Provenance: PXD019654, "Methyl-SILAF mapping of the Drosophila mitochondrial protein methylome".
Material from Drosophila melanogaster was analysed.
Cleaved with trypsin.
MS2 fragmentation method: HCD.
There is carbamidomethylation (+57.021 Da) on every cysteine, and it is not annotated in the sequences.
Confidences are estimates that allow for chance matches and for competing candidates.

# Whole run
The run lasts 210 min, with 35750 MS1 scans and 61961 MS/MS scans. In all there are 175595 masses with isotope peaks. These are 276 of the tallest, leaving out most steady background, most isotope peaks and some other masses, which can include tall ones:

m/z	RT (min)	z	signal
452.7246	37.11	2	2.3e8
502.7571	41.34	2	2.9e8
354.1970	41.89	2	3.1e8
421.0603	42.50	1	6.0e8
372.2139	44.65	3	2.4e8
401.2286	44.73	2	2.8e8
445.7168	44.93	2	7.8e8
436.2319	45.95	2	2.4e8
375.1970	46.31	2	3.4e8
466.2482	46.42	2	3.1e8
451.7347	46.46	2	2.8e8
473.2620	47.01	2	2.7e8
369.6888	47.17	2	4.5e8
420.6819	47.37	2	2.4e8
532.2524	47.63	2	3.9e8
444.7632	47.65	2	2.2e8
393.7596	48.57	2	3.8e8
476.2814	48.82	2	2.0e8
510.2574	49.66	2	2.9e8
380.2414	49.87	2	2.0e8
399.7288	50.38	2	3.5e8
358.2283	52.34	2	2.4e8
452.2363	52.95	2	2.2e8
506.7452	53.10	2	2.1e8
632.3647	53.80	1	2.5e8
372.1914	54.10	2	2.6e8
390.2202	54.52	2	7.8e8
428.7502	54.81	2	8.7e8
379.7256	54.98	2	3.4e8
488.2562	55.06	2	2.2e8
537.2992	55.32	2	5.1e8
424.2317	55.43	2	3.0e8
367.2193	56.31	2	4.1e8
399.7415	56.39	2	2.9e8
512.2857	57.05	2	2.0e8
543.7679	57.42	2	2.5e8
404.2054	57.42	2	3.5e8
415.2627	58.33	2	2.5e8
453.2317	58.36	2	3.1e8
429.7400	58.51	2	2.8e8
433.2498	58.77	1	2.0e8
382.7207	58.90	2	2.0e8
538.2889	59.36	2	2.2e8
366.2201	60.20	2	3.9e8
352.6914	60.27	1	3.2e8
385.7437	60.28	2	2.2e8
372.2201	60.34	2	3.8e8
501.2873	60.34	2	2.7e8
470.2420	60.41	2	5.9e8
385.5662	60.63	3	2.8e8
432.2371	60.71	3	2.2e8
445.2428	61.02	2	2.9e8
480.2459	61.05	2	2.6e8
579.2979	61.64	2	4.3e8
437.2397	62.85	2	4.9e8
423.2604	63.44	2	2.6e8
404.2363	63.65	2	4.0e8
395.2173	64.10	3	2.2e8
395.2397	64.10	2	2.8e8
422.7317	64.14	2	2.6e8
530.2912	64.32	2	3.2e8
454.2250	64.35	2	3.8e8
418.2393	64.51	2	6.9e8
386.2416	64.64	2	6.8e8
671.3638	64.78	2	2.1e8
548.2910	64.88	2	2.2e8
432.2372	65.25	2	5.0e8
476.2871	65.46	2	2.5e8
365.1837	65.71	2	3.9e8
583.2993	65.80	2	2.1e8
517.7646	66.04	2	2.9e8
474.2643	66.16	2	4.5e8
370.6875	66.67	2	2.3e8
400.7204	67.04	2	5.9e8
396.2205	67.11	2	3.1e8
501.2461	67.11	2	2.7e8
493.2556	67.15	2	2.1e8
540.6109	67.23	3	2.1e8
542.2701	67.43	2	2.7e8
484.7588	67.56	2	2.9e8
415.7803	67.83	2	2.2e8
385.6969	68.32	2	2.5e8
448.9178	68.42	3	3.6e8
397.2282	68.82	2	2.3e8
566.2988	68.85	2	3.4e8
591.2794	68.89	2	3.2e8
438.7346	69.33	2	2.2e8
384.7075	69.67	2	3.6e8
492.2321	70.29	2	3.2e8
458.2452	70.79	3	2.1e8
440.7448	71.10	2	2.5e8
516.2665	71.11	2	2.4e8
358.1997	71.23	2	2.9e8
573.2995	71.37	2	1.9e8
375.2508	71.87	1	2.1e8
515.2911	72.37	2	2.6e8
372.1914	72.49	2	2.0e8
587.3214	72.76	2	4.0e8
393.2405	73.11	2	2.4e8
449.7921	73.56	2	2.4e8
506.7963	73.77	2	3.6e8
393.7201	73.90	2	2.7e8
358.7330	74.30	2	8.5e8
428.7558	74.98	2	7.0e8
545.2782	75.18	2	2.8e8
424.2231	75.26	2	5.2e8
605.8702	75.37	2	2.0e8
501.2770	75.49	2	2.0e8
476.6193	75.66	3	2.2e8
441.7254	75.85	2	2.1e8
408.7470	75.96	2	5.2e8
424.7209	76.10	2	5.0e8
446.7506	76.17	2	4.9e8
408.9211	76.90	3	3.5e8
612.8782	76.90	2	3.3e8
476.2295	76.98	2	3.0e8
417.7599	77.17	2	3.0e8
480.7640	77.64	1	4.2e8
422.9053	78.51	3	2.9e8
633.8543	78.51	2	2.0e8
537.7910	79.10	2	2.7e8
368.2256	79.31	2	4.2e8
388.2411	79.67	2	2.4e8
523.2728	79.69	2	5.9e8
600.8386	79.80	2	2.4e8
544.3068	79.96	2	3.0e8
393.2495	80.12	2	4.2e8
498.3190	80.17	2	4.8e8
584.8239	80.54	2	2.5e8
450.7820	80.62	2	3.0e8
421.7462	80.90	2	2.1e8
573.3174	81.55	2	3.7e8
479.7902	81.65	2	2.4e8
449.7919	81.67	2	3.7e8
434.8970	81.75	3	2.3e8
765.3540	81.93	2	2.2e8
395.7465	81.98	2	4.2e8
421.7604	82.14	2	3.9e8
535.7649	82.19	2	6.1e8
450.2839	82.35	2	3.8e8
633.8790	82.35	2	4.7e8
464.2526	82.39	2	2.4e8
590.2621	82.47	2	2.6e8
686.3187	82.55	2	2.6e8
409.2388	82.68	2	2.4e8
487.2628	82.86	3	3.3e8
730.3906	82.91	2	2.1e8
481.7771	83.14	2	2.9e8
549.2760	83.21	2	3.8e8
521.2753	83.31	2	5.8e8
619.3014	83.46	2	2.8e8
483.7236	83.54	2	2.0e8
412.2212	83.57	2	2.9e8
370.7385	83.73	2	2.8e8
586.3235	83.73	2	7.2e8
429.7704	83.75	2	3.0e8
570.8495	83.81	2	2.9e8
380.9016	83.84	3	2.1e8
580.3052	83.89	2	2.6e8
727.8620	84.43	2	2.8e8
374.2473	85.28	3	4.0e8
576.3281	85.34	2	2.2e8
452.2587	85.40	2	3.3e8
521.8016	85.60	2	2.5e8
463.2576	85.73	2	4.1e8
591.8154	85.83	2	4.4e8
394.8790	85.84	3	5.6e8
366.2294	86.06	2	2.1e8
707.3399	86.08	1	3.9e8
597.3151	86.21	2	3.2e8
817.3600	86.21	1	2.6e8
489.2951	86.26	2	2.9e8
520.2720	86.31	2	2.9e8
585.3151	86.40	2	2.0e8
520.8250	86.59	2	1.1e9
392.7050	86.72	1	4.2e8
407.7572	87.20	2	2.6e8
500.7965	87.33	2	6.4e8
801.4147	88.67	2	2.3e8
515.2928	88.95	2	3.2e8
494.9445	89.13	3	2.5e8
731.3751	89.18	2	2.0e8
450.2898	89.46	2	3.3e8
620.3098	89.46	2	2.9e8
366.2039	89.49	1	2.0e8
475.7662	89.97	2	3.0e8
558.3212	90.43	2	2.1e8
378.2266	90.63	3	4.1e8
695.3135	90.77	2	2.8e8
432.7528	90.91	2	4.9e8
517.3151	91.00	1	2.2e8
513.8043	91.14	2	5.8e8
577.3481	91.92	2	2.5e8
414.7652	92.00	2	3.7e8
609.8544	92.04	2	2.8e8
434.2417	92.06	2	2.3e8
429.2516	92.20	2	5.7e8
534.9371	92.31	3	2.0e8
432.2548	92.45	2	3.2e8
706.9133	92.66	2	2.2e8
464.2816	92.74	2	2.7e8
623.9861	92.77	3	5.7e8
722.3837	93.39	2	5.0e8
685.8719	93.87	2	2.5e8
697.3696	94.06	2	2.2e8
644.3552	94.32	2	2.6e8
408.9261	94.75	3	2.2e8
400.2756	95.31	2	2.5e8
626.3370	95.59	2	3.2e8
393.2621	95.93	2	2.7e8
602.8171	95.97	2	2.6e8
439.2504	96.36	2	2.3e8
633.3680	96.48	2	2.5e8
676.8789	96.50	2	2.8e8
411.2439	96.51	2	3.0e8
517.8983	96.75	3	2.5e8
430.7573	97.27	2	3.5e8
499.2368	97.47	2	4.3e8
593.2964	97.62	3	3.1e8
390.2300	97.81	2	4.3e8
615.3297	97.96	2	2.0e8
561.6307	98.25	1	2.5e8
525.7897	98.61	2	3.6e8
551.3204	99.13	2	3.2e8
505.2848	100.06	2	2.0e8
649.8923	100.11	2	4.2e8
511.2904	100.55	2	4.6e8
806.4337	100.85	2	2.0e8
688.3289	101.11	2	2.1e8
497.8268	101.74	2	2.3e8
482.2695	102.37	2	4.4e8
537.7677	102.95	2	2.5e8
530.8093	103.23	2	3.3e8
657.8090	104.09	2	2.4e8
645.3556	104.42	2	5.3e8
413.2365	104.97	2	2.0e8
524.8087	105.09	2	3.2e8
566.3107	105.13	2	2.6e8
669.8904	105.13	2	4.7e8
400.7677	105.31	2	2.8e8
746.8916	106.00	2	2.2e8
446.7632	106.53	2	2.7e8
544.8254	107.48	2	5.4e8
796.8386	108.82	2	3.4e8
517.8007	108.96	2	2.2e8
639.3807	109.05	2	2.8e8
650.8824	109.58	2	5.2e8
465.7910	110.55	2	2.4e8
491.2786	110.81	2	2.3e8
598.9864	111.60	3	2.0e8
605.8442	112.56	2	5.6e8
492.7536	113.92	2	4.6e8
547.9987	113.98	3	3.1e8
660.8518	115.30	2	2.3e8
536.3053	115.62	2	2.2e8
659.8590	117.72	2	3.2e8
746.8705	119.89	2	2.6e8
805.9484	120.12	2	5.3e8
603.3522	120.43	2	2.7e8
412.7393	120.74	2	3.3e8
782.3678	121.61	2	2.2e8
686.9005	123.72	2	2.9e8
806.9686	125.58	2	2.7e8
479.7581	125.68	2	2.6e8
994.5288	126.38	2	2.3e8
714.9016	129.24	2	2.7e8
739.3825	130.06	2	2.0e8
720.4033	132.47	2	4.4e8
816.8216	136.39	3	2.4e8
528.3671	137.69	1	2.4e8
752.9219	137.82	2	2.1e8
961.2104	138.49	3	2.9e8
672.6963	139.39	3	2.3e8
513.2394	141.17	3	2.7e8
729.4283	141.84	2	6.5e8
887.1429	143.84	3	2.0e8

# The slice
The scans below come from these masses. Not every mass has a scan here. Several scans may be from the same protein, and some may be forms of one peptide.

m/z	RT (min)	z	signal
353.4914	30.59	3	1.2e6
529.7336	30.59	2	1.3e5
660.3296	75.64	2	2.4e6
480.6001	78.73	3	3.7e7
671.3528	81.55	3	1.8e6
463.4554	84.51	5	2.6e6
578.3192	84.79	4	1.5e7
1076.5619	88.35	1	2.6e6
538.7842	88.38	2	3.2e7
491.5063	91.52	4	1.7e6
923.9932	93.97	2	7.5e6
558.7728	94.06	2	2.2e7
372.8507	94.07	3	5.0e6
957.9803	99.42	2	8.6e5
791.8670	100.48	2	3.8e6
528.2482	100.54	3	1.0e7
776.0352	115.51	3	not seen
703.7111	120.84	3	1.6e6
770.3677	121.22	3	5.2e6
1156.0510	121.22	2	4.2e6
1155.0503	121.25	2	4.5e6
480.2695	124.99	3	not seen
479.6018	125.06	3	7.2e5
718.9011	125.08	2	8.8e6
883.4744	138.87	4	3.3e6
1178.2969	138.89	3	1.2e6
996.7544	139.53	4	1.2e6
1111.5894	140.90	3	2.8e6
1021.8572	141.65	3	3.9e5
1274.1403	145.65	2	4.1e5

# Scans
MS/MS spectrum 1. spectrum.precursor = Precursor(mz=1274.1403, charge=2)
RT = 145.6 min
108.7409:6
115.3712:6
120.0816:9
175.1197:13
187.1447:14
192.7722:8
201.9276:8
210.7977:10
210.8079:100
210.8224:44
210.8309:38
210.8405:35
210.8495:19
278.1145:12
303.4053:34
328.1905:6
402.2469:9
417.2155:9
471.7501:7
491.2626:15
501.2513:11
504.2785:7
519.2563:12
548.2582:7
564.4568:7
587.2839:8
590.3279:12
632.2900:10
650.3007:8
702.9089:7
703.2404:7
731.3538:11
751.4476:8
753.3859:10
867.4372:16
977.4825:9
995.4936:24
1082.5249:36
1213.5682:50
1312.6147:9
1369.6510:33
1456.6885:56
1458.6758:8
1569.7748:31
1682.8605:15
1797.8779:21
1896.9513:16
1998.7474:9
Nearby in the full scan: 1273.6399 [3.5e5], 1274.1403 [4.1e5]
What each peak is: 1456.6885 y14, 1213.5682 y11, 1082.5249 y10, 1369.6510 y13, 1569.7748 y15, 995.4936 y9, 1797.8779 y17, 867.4372 y7, 1896.9513 y18, 491.2626 a6, 1682.8605 y16, 175.1197 y1, 519.2563 b6, 590.3279 y5, 278.1145 b3, 731.3538 b8-H2O, 501.2513 b6-H2O, 632.2900 b7-H2O, 753.3859 y6, 977.4825 b10, 402.2469 y3, 650.3007 b7, 328.1905 int. VDI
Interpretation: GYGLGAMVDILSGVMSGANYSTQVR with an M+1 precursor (prob. 90%)
Protein: FI03684p (CG10512-RA, B5RIN9)

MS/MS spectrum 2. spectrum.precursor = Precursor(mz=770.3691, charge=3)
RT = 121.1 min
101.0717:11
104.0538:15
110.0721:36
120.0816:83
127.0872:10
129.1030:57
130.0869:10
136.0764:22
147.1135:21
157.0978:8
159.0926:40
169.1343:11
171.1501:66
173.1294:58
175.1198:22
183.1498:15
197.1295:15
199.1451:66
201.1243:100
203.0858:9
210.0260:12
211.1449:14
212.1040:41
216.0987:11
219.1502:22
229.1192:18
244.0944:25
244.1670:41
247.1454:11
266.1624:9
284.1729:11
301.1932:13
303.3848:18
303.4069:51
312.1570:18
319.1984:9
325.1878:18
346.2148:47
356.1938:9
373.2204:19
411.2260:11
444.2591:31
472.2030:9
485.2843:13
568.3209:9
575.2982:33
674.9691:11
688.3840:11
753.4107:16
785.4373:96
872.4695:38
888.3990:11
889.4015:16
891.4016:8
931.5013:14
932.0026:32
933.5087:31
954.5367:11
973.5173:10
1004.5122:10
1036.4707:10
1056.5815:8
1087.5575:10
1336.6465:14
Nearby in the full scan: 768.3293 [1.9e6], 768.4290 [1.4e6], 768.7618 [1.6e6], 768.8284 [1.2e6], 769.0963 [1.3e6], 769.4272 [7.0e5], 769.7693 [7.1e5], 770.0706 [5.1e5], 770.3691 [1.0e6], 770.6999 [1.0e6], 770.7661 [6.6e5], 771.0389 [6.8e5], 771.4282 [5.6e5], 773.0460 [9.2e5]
What each peak is: 785.4373 y7, 872.4695 y8, 575.2982 y5, 444.2591 y4, 175.1198 y1, 373.2204 y3, 104.0538 M immonium, 688.3840 y6, 101.0717 Q immonium, 1087.5575 y10, 973.5173 y9, 356.1938 y3-NH3, 203.0858 b2
Interpretation: AMDQGLVGMSMTNTSPLMAPTR (prob. 90%)
Protein: FI03684p (CG10512-RA, B5RIN9)

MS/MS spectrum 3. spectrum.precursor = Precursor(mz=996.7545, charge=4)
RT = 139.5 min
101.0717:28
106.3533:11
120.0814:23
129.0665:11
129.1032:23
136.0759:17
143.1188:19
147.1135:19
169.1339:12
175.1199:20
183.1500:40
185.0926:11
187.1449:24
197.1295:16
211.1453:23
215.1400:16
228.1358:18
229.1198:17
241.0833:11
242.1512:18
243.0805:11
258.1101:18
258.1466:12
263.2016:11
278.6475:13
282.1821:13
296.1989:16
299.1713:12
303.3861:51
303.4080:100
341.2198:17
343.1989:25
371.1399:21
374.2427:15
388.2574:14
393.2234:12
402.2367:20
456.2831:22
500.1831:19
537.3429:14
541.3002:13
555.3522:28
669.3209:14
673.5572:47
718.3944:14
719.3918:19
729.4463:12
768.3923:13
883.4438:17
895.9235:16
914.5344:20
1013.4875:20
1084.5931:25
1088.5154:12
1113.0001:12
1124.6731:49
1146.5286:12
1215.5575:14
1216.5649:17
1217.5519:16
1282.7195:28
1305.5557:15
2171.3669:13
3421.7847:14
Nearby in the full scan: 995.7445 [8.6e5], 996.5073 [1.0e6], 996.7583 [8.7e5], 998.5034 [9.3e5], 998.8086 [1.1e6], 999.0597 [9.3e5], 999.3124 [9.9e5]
What each peak is: no assignments
Interpretation: unknown

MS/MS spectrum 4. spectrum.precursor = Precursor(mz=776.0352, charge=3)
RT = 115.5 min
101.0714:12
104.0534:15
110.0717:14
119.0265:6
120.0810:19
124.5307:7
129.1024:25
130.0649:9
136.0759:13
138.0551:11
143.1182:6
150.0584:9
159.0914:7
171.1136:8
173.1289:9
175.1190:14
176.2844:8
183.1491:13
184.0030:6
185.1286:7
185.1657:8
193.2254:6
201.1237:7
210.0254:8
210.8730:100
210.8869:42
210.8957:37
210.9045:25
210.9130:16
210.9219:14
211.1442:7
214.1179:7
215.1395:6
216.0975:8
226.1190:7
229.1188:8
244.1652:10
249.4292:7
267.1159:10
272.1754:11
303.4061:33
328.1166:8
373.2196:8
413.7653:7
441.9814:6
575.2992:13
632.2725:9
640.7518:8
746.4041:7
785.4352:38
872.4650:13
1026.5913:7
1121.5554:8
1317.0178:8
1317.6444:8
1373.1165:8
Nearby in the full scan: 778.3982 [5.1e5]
What each peak is: 785.4352 y7, 104.0534 M immonium, 175.1190 y1, 575.2992 y5, 872.4650 y8, 101.0714 Q immonium, 632.2725 b6, 373.2196 y3, 214.1179 y4-NH3²⁺
Interpretation: AM[Oxidation]DQGLVGMSMTNTSPLMAPTR with an M+1 precursor (prob. 80%) or AMDQGLVGMSM[Oxidation]TNTSPLMAPTR with an M+1 precursor (prob. 5%)
The peaks do not settle the modification site.
Protein: FI03684p (CG10512-RA, B5RIN9)

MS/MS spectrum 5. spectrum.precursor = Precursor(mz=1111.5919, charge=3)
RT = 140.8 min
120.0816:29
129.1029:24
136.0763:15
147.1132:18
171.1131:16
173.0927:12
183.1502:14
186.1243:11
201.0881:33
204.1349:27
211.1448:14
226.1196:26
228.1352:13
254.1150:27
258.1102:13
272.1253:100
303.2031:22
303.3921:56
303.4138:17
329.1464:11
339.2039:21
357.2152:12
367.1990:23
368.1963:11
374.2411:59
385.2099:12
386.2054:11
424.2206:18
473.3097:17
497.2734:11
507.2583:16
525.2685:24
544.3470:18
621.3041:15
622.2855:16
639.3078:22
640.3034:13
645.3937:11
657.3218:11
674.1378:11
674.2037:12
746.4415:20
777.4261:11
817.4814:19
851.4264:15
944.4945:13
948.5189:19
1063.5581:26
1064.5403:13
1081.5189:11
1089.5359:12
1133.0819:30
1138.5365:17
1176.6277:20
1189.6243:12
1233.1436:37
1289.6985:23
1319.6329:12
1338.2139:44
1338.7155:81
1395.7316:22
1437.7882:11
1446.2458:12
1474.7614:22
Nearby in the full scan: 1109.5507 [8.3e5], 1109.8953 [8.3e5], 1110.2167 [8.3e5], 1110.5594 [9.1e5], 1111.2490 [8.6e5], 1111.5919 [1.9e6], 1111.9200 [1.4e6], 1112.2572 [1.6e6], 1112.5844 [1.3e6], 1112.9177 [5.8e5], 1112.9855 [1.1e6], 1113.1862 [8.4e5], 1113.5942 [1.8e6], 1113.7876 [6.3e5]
What each peak is: 272.1253 b3, 1338.7155 y27²⁺ 13C, 374.2411 y4, 1338.2139 y27²⁺, 1233.1436 y25²⁺, 201.0881 b2, 1133.0819 y23²⁺, 120.0816 F immonium, 204.1349 y2, 254.1150 b3-H2O, 1063.5581 y11, 129.1029 y1-H2O, 525.2685 b6-H2O, 367.1990 b4-H2O, 303.2031 y3, 639.3078 b7-H2O, 1176.6277 y12, 746.4415 y8, 948.5189 y10, 817.4814 y9, 544.3470 y6, 147.1132 y1, 424.2206 b5-H2O, 473.3097 y5, 171.1131 int. LG, 183.1502 int. PL-CO, 211.1448 int. PL, 640.3034 b7-NH3, 228.1352 int. AVG, 1189.6243 y24²⁺, 173.0927 a2, 357.2152 y4-NH3, 385.2099 b4, 645.3937 y7, 657.3218 b7, 386.2054 int. LGTN, 186.1243 y2-H2O
Interpretation: EAALGTNPLSLGANATNGDKFLLDMATTAVAVGK with an M+1 precursor (prob. 90%) or EAALGTN[Deamidated]PLSLGANATNGDKFLLDMATTAVAVGK (prob. 5%)
Deamidation and a 13C precursor both add about 1 Da.
Protein: FI03684p (CG10512-RA, B5RIN9)

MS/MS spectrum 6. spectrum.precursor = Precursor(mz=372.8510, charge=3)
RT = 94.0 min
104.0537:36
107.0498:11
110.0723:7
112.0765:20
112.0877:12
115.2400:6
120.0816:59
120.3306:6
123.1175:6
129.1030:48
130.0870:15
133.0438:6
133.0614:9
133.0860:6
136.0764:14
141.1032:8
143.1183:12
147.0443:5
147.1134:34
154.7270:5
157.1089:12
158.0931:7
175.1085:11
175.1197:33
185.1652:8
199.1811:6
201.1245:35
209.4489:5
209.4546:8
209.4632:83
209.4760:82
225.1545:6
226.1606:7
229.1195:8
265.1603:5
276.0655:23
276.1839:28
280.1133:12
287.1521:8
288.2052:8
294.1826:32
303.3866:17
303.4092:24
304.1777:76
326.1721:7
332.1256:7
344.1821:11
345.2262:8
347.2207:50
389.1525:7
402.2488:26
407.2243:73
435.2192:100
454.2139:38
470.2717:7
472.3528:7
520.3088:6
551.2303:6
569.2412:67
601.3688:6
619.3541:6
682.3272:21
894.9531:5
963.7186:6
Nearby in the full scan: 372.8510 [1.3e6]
What each peak is: 435.2192 b3, 304.1777 b2, 407.2243 a3, 569.2412 y4, 120.0816 F immonium, 129.1030 y1-H2O, 454.2139 y3, 104.0537 M immonium, 201.1245 int. ID-CO, 147.1134 y1, 294.1826 y2, 276.1839 a2, 276.0655 int. DC, 682.3272 y5, 130.0870 y1-NH3, 112.0877 R-NH3 immonium, 287.1521 b2-NH3, 229.1195 int. ID, 389.1525 int. IDC, 551.2303 y4-H2O, 133.0438 C(cam) immonium
Interpretation: RFMIDCFK (prob. 99%)
Protein: FI03684p (CG10512-RA, B5RIN9)

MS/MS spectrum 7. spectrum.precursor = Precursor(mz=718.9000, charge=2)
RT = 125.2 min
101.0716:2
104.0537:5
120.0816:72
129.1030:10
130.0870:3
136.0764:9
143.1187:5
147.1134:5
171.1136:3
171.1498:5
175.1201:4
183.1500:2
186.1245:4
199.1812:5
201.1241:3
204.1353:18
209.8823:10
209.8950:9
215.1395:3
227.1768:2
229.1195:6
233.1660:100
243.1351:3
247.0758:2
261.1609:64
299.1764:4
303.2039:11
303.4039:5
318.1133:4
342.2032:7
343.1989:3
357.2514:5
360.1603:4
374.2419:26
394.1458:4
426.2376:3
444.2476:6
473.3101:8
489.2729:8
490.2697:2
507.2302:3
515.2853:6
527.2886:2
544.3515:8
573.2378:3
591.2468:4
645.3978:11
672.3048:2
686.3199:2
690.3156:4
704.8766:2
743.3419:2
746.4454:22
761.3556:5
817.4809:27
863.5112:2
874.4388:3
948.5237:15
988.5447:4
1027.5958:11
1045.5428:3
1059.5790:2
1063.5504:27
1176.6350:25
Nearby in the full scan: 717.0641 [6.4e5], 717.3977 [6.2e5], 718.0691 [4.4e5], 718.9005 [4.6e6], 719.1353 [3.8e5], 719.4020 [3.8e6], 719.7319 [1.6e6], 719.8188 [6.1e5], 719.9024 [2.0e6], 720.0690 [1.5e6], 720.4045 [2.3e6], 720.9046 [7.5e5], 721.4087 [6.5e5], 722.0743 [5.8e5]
What each peak is: 233.1660 a2, 120.0816 F immonium, 261.1609 b2, 817.4809 y9, 1063.5504 b10, 374.2419 b3, 1176.6350 y12, 746.4454 y8, 204.1353 y2, 948.5237 y10, 303.2039 y3, 645.3978 y7, 129.1030 y1-H2O, 473.3101 y5, 544.3515 y6, 489.2729 b4, 342.2032 int. LLD, 229.1195 int. LD, 104.0537 M immonium, 147.1134 y1, 199.1812 int. LL-CO, 143.1187 int. AV-CO, 360.1603 int. LDM, 186.1245 y2-H2O, 318.1133 int. DMA, 343.1989 int. TAVA, 201.1241 int. LD-CO, 171.1136 int. AV, 1045.5428 b10-H2O, 130.0870 y1-NH3, 227.1768 int. LL, 247.0758 int. DM
Interpretation: FLLDMATTAVAVGK (prob. 99%)
Protein: FI03684p (CG10512-RA, B5RIN9)

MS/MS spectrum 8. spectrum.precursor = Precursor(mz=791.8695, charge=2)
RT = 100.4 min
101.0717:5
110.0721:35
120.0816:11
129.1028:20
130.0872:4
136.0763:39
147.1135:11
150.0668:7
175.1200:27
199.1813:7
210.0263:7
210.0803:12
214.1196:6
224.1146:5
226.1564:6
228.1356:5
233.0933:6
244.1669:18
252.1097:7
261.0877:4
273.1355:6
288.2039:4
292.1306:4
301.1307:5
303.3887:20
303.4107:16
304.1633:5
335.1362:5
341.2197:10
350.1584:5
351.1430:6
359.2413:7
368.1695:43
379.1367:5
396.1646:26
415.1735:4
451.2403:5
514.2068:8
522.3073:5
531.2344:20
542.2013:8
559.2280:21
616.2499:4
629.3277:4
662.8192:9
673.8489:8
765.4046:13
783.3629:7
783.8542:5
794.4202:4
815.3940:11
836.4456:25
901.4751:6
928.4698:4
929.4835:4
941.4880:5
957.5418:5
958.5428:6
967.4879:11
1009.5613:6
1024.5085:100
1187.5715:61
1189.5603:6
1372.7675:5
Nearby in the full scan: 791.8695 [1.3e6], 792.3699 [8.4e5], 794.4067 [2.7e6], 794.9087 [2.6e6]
What each peak is: 1024.5085 y9, 1187.5715 y10, 368.1695 a4, 136.0763 Y immonium, 110.0721 H immonium, 175.1200 y1, 396.1646 b4, 836.4456 y7, 559.2280 b5, 531.2344 a5, 765.4046 y6, 967.4879 y8, 662.8192 y11²⁺, 542.2013 b5-NH3, 252.1097 int. NH, 359.2413 y3, 273.1355 int. HY-CO, 301.1307 int. HY, 379.1367 b4-NH3, 224.1146 int. NH-CO, 522.3073 y4, 288.2039 y2, 415.1735 int. NHY, 616.2499 b6
Interpretation: GSNHYGMAGWYAIR (prob. 99%)
Protein: FI03684p (CG10512-RA, B5RIN9)

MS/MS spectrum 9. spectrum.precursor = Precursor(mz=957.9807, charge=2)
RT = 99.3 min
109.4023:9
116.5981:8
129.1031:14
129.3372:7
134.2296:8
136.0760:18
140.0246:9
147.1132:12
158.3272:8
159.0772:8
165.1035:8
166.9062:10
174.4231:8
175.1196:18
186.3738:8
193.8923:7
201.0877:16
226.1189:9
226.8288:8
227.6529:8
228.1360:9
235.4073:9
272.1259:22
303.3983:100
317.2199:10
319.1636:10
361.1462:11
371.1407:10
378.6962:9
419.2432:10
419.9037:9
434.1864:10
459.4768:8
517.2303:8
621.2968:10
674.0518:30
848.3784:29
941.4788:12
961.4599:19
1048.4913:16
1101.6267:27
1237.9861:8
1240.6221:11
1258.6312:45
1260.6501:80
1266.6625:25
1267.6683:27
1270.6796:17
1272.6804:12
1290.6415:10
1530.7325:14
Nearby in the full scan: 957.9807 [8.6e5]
What each peak is: 1258.6312 y13, 848.3784 y9, 272.1259 b3, 961.4599 y10, 1048.4913 y11, 201.0877 b2, 1530.7325 y16, 129.1031 y1-H2O, 147.1132 y1, 1240.6221 y13-H2O, 434.1864 y4, 319.1636 y3, 517.2303 y5-H2O
Interpretation: EAALGTNPLSLGANATN[Deamidated]GDK (prob. 95%)
Protein: FI03684p (CG10512-RA, B5RIN9)

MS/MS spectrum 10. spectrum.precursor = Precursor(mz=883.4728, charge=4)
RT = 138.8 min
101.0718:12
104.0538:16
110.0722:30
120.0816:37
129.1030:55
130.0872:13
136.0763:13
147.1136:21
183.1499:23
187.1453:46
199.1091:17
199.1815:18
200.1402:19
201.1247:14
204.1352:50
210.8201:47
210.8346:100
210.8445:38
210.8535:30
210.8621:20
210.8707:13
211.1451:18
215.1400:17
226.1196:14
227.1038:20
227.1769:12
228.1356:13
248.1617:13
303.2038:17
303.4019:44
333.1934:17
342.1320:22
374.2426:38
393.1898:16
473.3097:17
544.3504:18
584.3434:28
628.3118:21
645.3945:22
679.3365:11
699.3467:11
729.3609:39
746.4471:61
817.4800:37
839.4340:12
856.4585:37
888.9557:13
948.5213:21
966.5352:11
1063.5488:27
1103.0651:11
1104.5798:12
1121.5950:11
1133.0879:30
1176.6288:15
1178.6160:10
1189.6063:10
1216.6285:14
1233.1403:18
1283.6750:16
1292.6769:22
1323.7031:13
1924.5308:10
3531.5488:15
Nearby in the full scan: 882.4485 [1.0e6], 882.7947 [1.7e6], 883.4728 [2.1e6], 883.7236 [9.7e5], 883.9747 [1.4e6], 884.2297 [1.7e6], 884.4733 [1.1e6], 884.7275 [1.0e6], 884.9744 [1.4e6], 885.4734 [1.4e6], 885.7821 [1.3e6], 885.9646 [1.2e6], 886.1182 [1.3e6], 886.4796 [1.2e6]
Against scan 7, the neutral mass is about 2094.08 Da heavier. The peaks in common include scan 7's y3, y5, y6, y7, y8, y9, y10 and y12.
What each peak is: 746.4471 y8, 129.1030 y1-H2O, 204.1352 y2, 374.2426 y4, 856.4585 b9, 817.4800 y9, 120.0816 F immonium, 1133.0879 y23²⁺, 584.3434 b6, 1063.5488 y11, 183.1499 int. PL-CO, 645.3945 y7, 948.5213 y10, 147.1136 y1, 200.1402 b2, 1233.1403 y25²⁺, 211.1451 int. PL, 199.1815 int. LL-CO, 544.3504 y6, 303.2038 y3, 473.3097 y5, 104.0538 M immonium, 1283.6750 b26-NH3²⁺, 1176.6288 y12, 201.1247 int. LS, 130.0872 y1-NH3, 228.1356 int. AVG, 839.4340 b9-NH3, 227.1769 int. LL, 1104.5798 y22²⁺, 1121.5950 b23²⁺
Interpretation: AKEAALGTNPLSLGANATNGDKFLLDMATTAVAVGK (prob. 99%)
Protein: FI03684p (CG10512-RA, B5RIN9)

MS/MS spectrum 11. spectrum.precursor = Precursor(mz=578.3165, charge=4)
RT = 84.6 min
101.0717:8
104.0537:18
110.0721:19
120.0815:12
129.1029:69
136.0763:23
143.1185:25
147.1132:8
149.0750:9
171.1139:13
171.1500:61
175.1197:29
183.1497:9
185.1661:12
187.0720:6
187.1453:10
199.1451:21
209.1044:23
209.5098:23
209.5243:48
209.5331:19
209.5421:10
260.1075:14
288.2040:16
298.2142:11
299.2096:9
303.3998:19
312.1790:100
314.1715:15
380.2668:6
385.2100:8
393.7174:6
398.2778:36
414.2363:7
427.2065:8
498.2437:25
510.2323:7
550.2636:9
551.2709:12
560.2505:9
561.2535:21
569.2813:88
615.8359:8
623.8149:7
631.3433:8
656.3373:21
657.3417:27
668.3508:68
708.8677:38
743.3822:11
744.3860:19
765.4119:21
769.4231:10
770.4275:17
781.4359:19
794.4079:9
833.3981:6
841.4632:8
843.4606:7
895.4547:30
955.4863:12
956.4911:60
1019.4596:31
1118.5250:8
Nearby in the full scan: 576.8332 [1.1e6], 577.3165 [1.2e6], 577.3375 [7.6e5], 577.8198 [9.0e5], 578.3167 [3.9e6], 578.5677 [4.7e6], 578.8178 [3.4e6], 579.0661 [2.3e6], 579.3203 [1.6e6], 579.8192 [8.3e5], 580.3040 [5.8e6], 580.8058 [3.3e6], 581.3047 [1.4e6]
What each peak is: 312.1790 y2, 569.2813 y5, 668.3508 y6, 708.8677 b14²⁺, 398.2778 b4, 175.1197 y1, 143.1185 a2, 498.2437 y4, 765.4119 b15²⁺, 781.4359 y7, 110.0721 H immonium, 171.1139 b2, 551.2709 y5-H2O, 299.2096 b3, 615.8359 b12²⁺, 101.0717 Q immonium, 427.2065 y3, 631.3433 y12-H2O²⁺, 380.2668 b4-H2O
Interpretation: AVKVPQAHAEAQADLLVAADHR (prob. 99%)
Protein: FI03684p (CG10512-RA, B5RIN9)

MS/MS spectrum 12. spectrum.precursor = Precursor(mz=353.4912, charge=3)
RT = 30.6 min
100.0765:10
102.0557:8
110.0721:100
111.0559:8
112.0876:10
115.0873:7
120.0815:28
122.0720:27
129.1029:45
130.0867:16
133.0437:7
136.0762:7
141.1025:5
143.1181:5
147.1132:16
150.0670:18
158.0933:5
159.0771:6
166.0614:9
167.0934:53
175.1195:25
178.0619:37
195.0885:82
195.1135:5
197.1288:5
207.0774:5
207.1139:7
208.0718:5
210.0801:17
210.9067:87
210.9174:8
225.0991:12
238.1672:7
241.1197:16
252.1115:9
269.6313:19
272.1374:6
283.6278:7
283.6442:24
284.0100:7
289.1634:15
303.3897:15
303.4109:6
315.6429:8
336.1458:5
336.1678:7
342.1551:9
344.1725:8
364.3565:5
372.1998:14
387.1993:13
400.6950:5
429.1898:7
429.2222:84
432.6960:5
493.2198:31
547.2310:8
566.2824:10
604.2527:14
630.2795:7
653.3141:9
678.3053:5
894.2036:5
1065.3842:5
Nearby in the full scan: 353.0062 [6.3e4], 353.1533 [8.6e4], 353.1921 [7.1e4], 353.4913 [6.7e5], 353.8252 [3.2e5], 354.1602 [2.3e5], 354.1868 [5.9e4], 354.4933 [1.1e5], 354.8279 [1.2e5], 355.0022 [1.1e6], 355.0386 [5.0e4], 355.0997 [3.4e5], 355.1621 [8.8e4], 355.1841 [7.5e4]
What each peak is: 110.0721 H immonium, 429.2222 y4-CH4SO, 195.0885 b2, 167.0934 a2, 493.2198 y4, 120.0815 F immonium, 175.1195 y1, 283.6442 y5-CH4SO²⁺, 289.1634 y2, 372.1998 y3-CH4SO, 566.2824 y5-CH4SO, 112.0876 R-NH3 immonium, 342.1551 b3, 653.3141 y6-CH4SO, 315.6429 y5²⁺, 283.6278 b5²⁺, 429.1898 b4, 630.2795 y5, 272.1374 y2-NH3, 400.6950 y7-CH4SO²⁺, 432.6960 y7²⁺, 158.0933 y1-NH3
Interpretation: GHFSHGM[Oxidation]NR (prob. 99%)
Protein: FI03684p (CG10512-RA, B5RIN9)

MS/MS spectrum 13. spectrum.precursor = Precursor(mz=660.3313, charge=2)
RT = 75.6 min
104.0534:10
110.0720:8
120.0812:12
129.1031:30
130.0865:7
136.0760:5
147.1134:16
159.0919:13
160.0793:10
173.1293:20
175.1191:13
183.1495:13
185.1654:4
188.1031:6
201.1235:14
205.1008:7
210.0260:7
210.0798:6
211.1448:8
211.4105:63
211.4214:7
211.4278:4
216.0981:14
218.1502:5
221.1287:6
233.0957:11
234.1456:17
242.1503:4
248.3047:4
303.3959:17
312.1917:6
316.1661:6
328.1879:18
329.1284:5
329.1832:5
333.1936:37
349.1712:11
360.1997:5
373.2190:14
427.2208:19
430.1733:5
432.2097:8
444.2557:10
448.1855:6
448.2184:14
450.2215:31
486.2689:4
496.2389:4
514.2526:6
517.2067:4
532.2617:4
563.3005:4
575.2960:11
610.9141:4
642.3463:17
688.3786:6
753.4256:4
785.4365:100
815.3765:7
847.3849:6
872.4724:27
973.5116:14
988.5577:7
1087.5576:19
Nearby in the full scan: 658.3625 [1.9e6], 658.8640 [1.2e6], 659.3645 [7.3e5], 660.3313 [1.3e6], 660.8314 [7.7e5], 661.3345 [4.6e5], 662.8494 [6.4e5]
Compared with scan 2, this peptide measures about 989.44 Da lighter. Shared peaks include that scan's y3, y4, y5, y6, y7, y8, y9 and y10.
What each peak is: 785.4365 y7, 872.4724 y8, 1087.5576 y10, 973.5116 y9, 373.2190 y3, 175.1191 y1, 233.0957 b2, 575.2960 y5, 444.2557 y4, 104.0534 M immonium, 205.1008 a2, 688.3786 y6, 316.1661 int. LMA, 448.1855 b4, 430.1733 b4-H2O, 329.1284 b3-H2O, 517.2067 b5-H2O
Interpretation: MTNTSPLMAPTR (prob. 99%)
Protein: FI03684p (CG10512-RA, B5RIN9)

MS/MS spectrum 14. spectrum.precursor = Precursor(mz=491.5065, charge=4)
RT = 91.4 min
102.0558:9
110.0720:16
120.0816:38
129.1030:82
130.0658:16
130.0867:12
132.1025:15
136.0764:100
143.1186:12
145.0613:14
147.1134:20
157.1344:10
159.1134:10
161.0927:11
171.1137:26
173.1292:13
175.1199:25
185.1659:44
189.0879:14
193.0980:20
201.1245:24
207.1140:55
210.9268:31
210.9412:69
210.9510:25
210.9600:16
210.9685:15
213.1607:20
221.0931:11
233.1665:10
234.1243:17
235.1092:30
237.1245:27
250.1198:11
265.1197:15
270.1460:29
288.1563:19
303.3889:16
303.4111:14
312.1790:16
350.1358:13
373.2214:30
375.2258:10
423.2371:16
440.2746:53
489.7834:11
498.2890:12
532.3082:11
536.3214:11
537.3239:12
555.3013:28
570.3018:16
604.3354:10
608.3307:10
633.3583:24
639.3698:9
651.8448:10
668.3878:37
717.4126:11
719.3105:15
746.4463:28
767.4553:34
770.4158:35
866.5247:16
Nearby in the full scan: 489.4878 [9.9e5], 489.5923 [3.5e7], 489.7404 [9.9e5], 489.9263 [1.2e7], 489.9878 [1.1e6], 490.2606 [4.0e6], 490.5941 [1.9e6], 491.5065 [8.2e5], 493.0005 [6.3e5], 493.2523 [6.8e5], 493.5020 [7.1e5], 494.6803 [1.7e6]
What each peak is: 136.0764 Y immonium, 129.1030 y1-H2O, 440.2746 y3, 668.3878 y5, 767.4553 y6, 270.1460 b3-H2O, 555.3013 y4, 147.1134 y1, 288.1563 b3, 110.0720 H immonium, 866.5247 y7, 189.0879 b2, 350.1358 int. GYE, 498.2890 y8²⁺, 130.0867 y1-NH3, 161.0927 a2, 375.2258 y6-H2O²⁺, 651.8448 y11²⁺, 608.3307 y10²⁺, 102.0558 E immonium
Interpretation: TSVLSGDSGYEVVLDHRK with an M+1 precursor (prob. 99%)
Protein: Lethal (2) k14505, isoform A (l(2)k14505, Q9VID7)

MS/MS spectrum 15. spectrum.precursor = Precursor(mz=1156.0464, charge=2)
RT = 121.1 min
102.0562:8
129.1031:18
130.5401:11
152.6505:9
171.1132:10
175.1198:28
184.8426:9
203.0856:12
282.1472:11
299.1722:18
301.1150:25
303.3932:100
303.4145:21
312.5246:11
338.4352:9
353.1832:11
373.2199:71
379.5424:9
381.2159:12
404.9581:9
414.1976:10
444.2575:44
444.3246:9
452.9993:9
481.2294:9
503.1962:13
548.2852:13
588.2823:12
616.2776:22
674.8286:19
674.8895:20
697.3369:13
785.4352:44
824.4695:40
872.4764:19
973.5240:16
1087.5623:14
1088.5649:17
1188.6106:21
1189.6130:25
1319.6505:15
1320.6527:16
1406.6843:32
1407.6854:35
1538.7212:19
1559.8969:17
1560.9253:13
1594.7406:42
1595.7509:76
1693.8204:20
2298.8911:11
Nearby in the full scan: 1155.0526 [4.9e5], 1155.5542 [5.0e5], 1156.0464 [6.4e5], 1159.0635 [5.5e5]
What each peak is: 1595.7509 y15 13C, 373.2199 y3, 444.2575 y4, 785.4352 y7, 1594.7406 y15, 1407.6854 y13 13C, 1406.6843 y13, 175.1198 y1, 301.1150 int. DQG, 1189.6130 y11 13C, 616.2776 b6, 1188.6106 y11, 1693.8204 y16, 872.4764 y8, 299.1722 int. QGL, 1088.5649 y10 13C, 1320.6527 y12 13C, 973.5240 y9, 1319.6505 y12, 1087.5623 y10, 697.3369 b7-H2O, 503.1962 b5, 203.0856 b2, 588.2823 a6, 414.1976 int. DQGL
Interpretation: AMDQGLVGMSMTNTSPLMAPTR with an M+2 precursor (prob. 99%)
Protein: FI03684p (CG10512-RA, B5RIN9)

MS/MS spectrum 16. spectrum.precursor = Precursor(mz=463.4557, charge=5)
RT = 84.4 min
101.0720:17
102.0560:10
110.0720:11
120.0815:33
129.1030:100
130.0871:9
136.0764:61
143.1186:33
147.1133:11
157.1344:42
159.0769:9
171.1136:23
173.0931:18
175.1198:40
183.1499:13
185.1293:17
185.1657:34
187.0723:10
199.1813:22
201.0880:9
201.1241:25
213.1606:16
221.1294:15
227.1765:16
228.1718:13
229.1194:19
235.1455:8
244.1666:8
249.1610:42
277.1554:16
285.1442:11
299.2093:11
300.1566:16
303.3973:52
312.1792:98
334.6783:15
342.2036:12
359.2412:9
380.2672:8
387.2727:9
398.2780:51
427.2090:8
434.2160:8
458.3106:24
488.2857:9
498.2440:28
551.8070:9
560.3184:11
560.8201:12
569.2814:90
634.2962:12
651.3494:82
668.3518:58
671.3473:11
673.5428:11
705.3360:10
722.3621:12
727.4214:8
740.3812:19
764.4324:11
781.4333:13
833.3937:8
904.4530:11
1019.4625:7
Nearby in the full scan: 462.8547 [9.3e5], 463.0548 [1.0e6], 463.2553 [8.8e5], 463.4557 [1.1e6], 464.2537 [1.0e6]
What each peak is: 312.1792 y2, 569.2814 y5, 651.3494 b13²⁺, 668.3518 y6, 398.2780 b4, 175.1198 y1, 185.1657 int. LV-CO, 143.1186 a2, 498.2440 y4, 201.1241 int. DL-CO, 171.1136 b2, 199.1813 int. LL-CO, 229.1194 int. DL, 740.3812 y14²⁺, 173.0931 int. AE-CO, 101.0720 Q immonium, 227.1765 int. LL, 300.1566 int. ADL, 213.1606 int. LV, 334.6783 y6²⁺, 781.4333 y7, 228.1718 int. VK, 634.2962 int. PQAHAE, 342.2036 int. DLL, 285.1442 y5²⁺, 110.0720 H immonium, 299.2093 b3, 671.3473 y19³⁺, 102.0560 E immonium, 187.0723 int. AD, 551.8070 b11²⁺, 159.0769 int. AD-CO, 201.0880 int. AE, 380.2672 b4-H2O, 434.2160 int. PQAH, 427.2090 y3
Interpretation: AVKVPQAHAEAQADLLVAADHR with an M+3 precursor (prob. 99%)
Protein: FI03684p (CG10512-RA, B5RIN9)

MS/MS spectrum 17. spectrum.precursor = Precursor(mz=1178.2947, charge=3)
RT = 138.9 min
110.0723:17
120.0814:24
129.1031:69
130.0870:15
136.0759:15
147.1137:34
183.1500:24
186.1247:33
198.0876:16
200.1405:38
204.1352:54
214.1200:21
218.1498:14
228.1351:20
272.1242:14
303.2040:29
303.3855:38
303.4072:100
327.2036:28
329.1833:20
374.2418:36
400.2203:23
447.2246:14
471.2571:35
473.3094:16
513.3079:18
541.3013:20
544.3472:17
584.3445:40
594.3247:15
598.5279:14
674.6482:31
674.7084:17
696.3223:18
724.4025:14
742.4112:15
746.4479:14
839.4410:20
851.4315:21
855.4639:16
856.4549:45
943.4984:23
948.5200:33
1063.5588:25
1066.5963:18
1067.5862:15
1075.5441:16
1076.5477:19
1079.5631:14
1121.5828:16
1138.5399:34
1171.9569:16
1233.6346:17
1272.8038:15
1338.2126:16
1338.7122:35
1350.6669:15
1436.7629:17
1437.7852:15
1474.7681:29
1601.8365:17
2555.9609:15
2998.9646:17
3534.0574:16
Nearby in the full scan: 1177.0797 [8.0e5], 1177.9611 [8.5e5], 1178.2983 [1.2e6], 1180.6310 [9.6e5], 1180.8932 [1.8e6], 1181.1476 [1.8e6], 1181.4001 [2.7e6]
What each peak is: 129.1031 y1-H2O, 204.1352 y2, 856.4549 b9, 584.3445 b6, 200.1405 b2, 374.2418 y4, 1338.7122 y27²⁺, 471.2571 b5, 147.1137 y1, 186.1247 y2-H2O, 948.5200 y10, 303.2040 y3, 1474.7681 y30²⁺, 327.2036 int. VAVG, 1063.5588 y11, 120.0814 F immonium, 400.2203 b4, 329.1833 b3, 228.1351 int. AVG, 1066.5963 b11, 1233.6346 y25²⁺, 544.3472 y6, 1171.9569 parent-H2O³⁺, 473.3094 y5, 742.4112 b8, 130.0870 y1-NH3, 746.4479 y8, 272.1242 int. EAA, 724.4025 b8-H2O
Interpretation: AKEAALGTNPLSLGANATN[Deamidated]GDKFLLDMATTAVAVGK with an M+1 precursor (prob. 55%) or AKEAALGTNPLSLGANATNGDKFLLDMATTAVAVGK with an M+2 precursor (prob. 20%) or AKEAALGTNPLSLGAN[Deamidated]ATNGDKFLLDMATTAVAVGK with an M+1 precursor (prob. 15%)
Deamidation and a 13C precursor both add about 1 Da.
Protein: FI03684p (CG10512-RA, B5RIN9)

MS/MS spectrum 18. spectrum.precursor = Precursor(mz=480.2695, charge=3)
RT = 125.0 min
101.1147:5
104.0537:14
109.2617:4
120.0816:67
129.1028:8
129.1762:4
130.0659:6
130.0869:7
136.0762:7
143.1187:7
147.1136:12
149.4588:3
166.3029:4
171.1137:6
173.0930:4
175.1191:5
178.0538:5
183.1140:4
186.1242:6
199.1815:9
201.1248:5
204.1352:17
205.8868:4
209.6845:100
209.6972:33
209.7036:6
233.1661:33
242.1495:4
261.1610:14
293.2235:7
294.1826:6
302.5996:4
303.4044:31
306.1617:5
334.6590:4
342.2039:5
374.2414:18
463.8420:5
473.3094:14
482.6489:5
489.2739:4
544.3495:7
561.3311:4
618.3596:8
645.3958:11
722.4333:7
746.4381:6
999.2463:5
What each peak is: 120.0816 F immonium, 233.1661 a2, 374.2414 b3, 204.1352 y2, 473.3094 y5, 261.1610 b2, 104.0537 M immonium, 147.1136 y1, 645.3958 y7, 129.1028 y1-H2O, 544.3495 y6, 130.0869 y1-NH3, 143.1187 int. AV-CO, 186.1242 y2-H2O, 746.4381 y8, 171.1137 int. AV, 342.2039 int. LLD, 489.2739 b4, 173.0930 int. AT, 242.1495 int. AVA
Interpretation: FLLDMATTAVAVGK with an M+2 precursor (prob. 99%)
Protein: FI03684p (CG10512-RA, B5RIN9)

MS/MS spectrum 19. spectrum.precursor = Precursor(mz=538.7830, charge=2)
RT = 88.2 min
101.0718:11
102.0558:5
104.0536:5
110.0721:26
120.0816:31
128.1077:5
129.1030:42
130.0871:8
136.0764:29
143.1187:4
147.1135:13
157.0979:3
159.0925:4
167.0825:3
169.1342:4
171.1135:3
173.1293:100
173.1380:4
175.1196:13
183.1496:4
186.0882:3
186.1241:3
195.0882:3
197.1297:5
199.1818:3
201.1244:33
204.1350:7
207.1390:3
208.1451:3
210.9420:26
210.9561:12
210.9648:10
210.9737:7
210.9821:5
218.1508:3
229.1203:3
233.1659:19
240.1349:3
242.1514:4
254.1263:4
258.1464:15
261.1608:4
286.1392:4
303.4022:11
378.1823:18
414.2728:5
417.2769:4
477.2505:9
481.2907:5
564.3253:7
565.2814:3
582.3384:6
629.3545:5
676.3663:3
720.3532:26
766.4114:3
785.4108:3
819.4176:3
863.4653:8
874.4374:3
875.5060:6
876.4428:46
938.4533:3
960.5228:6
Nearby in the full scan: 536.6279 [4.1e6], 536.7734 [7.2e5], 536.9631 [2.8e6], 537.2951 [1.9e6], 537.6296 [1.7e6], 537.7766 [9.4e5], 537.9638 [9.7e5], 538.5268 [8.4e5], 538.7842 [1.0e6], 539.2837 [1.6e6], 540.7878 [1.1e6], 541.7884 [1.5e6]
What each peak is: 173.1293 a2, 876.4428 y8, 129.1030 y1-H2O, 201.1244 b2, 720.3532 y6, 378.1823 y3, 258.1464 b3, 147.1135 y1, 477.2505 y4, 130.0871 y1-NH3, 159.0925 W immonium, 157.0979 int. VG, 218.1508 y2, 240.1349 b3-H2O, 819.4176 y7
Interpretation: TVGVGWVCAK (prob. 99%)
Protein: FI03684p (CG10512-RA, B5RIN9)

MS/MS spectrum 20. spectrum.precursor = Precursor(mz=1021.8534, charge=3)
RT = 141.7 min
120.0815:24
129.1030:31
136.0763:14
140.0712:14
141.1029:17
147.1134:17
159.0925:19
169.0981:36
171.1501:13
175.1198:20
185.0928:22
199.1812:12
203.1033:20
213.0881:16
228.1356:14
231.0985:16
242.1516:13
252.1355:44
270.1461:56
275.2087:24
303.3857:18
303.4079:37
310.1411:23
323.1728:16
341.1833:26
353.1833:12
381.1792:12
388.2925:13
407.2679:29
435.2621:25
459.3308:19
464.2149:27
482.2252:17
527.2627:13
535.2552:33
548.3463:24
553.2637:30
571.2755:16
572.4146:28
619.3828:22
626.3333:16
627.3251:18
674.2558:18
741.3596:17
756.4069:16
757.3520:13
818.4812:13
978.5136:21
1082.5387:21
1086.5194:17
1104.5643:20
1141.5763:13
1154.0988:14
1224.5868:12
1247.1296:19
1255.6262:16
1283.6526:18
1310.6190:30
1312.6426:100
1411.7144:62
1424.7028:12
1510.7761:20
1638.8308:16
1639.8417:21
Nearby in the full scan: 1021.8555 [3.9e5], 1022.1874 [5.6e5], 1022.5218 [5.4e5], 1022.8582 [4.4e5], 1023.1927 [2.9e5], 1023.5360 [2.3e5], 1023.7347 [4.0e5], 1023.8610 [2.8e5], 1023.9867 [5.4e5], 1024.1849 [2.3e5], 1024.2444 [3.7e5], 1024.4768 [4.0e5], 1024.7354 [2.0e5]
What each peak is: 1411.7144 y12, 270.1461 int. TPA, 252.1355 int. TPA-H2O, 169.0981 int. PA, 129.1030 y1-H2O, 553.2637 b6-H2O, 572.4146 y5, 341.1833 int. PATA, 275.2087 y2, 310.1411 b3-H2O, 1639.8417 y15 13C, 978.5136 y8, 203.1033 a2, 1104.5643 y21²⁺, 1510.7761 y13, 459.3308 y4, 159.0925 W immonium, 1247.1296 y23²⁺, 482.2252 b5-H2O, 147.1134 y1, 141.1029 int. PA-CO, 231.0985 b2, 1638.8308 y15, 213.0881 b2-H2O, 571.2755 b6, 1255.6262 y10, 626.3333 int. PATAWV, 228.1356 int. LN, 136.0763 Y immonium, 1154.0988 y22²⁺, 1141.5763 y9, 818.4812 y7, 757.3520 b7, 388.2925 y3, 527.2627 int. PATAW, 242.1516 int. LGA, 381.1792 b4-H2O
Interpretation: ETPATAWVDGLNGLGAVVGNYCMDLAIKK (prob. 99%)
Protein: FI03684p (CG10512-RA, B5RIN9)

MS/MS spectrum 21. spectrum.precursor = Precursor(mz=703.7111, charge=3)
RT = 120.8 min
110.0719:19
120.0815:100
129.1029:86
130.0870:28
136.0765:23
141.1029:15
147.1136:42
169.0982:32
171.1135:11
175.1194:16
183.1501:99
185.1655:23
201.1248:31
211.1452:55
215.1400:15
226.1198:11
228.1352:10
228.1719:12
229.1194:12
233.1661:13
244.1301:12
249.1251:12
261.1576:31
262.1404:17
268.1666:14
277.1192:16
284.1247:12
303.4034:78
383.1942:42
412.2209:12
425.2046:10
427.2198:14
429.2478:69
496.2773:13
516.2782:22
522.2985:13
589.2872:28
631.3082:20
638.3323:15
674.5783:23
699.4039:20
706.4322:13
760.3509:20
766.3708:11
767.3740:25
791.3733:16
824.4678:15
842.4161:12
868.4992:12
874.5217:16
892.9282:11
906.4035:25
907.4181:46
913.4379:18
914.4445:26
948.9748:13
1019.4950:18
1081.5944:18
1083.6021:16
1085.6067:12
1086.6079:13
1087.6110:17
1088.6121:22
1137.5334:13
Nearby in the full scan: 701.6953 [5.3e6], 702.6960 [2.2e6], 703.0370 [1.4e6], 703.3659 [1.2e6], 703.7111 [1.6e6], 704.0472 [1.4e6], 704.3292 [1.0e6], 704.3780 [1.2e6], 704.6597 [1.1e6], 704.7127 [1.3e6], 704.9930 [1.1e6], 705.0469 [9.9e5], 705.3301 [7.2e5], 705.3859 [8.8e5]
What each peak is: 129.1029 y1-H2O, 147.1136 y1, 130.0870 y1-NH3, 699.4039 b7, 215.1400 b2, 522.2985 b10²⁺, 412.2209 b5-H2O
Interpretation: TLSGARLTSRSM[Oxidation]DALALAEK with an M+2 precursor (prob. 40%)
Protein: Protein 4.1 homolog (cora, Q9V8R9), if the peptide is right

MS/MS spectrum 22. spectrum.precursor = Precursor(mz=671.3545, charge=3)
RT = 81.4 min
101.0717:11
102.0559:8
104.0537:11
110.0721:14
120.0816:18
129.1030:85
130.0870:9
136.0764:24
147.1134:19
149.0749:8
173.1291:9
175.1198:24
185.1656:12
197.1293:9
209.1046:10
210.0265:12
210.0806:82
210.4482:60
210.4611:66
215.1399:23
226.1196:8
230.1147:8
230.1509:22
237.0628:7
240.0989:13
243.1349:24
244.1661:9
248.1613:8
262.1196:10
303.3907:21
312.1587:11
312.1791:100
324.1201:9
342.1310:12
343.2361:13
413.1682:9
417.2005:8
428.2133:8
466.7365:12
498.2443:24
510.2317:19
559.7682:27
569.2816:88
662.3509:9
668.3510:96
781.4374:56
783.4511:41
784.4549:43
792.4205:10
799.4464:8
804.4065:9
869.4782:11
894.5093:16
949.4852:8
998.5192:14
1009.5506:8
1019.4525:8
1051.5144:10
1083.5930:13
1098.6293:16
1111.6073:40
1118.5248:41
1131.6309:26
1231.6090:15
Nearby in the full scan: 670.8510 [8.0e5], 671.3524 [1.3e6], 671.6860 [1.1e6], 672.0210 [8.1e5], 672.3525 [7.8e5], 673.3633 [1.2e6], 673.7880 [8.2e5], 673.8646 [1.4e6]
Against scan 11, this peptide measures about 298.20 Da lighter. The peaks in common include scan 11's y1, y2, y4, y5, y6 and y7. Shifted by that mass, divided by the ion's charge: scan 11's b12²⁺ to 466.7365 (b9²⁺ here), b14²⁺ to 559.7682 (b11²⁺ here).
What each peak is: 312.1791 y2, 668.3510 y6, 569.2816 y5, 781.4374 y7, 1118.5248 b11, 559.7682 b11²⁺, 175.1198 y1, 498.2443 y4, 894.5093 y8, 1231.6090 b12, 110.0721 H immonium, 466.7365 b9²⁺, 101.0717 Q immonium, 197.1293 b2, 804.4065 b8, 1009.5506 y9, 102.0559 E immonium, 428.2133 int. QADL
Interpretation: VPQAHAEAQADLLVAADHR (prob. 99%)
Protein: FI03684p (CG10512-RA, B5RIN9)

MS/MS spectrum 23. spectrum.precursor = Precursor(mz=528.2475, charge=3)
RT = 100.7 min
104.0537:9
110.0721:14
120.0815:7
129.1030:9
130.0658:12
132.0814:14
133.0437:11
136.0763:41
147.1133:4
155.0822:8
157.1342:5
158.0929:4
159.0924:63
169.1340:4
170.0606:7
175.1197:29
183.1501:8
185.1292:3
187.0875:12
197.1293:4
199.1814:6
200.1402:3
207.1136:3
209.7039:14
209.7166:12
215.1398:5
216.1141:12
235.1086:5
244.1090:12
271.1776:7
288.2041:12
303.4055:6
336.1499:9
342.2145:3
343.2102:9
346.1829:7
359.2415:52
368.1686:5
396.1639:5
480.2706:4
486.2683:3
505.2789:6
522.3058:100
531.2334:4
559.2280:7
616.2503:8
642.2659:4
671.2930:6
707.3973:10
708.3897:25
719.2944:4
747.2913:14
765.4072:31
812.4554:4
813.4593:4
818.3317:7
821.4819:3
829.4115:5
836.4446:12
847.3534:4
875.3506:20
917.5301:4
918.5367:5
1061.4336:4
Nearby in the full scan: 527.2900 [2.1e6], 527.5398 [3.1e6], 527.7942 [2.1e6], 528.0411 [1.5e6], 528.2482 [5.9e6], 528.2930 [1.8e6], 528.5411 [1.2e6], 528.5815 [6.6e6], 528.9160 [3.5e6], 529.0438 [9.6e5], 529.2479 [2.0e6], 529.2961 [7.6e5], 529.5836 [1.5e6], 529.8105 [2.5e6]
Same neutral mass as scan 8, in a different charge state and at about the same time. Recurring here: that scan's b5, b6, y1, y2, y3, y4, y6 and y7.
What each peak is: 522.3058 y4, 159.0924 W immonium, 359.2415 y3, 136.0763 Y immonium, 765.4072 y6, 175.1197 y1, 708.3897 y5, 875.3506 b9, 747.2913 b7, 110.0721 H immonium, 836.4446 y7, 288.2041 y2, 244.1090 int. GW, 216.1141 int. GW-CO, 104.0537 M immonium, 616.2503 b6, 818.3317 b8, 346.1829 y5-NH3²⁺, 271.1776 y2-NH3, 559.2280 b5, 505.2789 y4-NH3, 396.1639 b4, 157.1342 int. AI-CO, 235.1086 int. YA, 368.1686 a4, 1061.4336 b10, 158.0929 y1-NH3, 847.3534 a9, 719.2944 a7, 531.2334 a5, 185.1292 int. AI, 342.2145 y3-NH3, 207.1136 int. YA-CO
Interpretation: GSNHYGMAGWYAIR (prob. 99%)
Protein: FI03684p (CG10512-RA, B5RIN9)

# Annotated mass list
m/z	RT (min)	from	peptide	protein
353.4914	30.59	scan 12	GHFSHGM[Oxidation]NR	FI03684p (B5RIN9)
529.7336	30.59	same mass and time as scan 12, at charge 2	GHFSHGM[Oxidation]NR	FI03684p (B5RIN9)
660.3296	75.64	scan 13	MTNTSPLMAPTR	FI03684p (B5RIN9)
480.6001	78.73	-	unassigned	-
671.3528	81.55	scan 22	VPQAHAEAQADLLVAADHR	FI03684p (B5RIN9)
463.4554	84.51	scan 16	AVKVPQAHAEAQADLLVAADHR with an M+3 precursor	FI03684p (B5RIN9)
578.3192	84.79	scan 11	AVKVPQAHAEAQADLLVAADHR	FI03684p (B5RIN9)
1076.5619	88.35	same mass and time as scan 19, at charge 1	TVGVGWVCAK	FI03684p (B5RIN9)
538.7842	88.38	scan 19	TVGVGWVCAK	FI03684p (B5RIN9)
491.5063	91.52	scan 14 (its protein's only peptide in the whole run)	TSVLSGDSGYEVVLDHRK with an M+1 precursor	Lethal (2) k14505, isoform A (Q9VID7) (rests on one peptide)
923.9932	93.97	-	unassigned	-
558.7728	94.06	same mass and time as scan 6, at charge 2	RFMIDCFK	FI03684p (B5RIN9)
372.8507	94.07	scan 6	RFMIDCFK	FI03684p (B5RIN9)
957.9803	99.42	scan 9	EAALGTNPLSLGANATN[Deamidated]GDK	FI03684p (B5RIN9)
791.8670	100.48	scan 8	GSNHYGMAGWYAIR	FI03684p (B5RIN9)
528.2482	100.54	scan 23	GSNHYGMAGWYAIR	FI03684p (B5RIN9)
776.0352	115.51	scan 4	AM[Oxidation]DQGLVGMSMTNTSPLMAPTR with an M+1 precursor (site uncertain)	FI03684p (B5RIN9)
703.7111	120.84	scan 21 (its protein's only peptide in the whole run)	TLSGARLTSRSM[Oxidation]DALALAEK with an M+2 precursor (only a guess)	cora, if the peptide is right (rests on one peptide)
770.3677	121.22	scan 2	AMDQGLVGMSMTNTSPLMAPTR	FI03684p (B5RIN9)
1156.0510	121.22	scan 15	AMDQGLVGMSMTNTSPLMAPTR with an M+2 precursor	FI03684p (B5RIN9)
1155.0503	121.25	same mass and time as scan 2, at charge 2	AMDQGLVGMSMTNTSPLMAPTR	FI03684p (B5RIN9)
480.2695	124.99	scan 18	FLLDMATTAVAVGK with an M+2 precursor	FI03684p (B5RIN9)
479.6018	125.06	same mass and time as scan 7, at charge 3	FLLDMATTAVAVGK	FI03684p (B5RIN9)
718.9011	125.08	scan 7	FLLDMATTAVAVGK	FI03684p (B5RIN9)
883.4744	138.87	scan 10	AKEAALGTNPLSLGANATNGDKFLLDMATTAVAVGK	FI03684p (B5RIN9)
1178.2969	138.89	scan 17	AKEAALGTNPLSLGANATN[Deamidated]GDKFLLDMATTAVAVGK with an M+1 precursor (uncertain)	FI03684p (B5RIN9)
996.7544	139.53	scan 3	unassigned	-
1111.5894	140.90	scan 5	EAALGTNPLSLGANATNGDKFLLDMATTAVAVGK with an M+1 precursor	FI03684p (B5RIN9)
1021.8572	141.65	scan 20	ETPATAWVDGLNGLGAVVGNYCMDLAIKK	FI03684p (B5RIN9)
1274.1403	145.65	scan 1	GYGLGAMVDILSGVMSGANYSTQVR with an M+1 precursor	FI03684p (B5RIN9)

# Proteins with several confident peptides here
- Scans 1, 2, 4, 5, 6, 7, 8, 9, 10, 11, 12, 13, 15, 16, 17, 18, 19, 20, 22 and 23: 14 peptides of FI03684p (CG10512-RA, B5RIN9). These scans cover residues 158-196, 220-248, 251-332 and 382-406 of its 503 residues.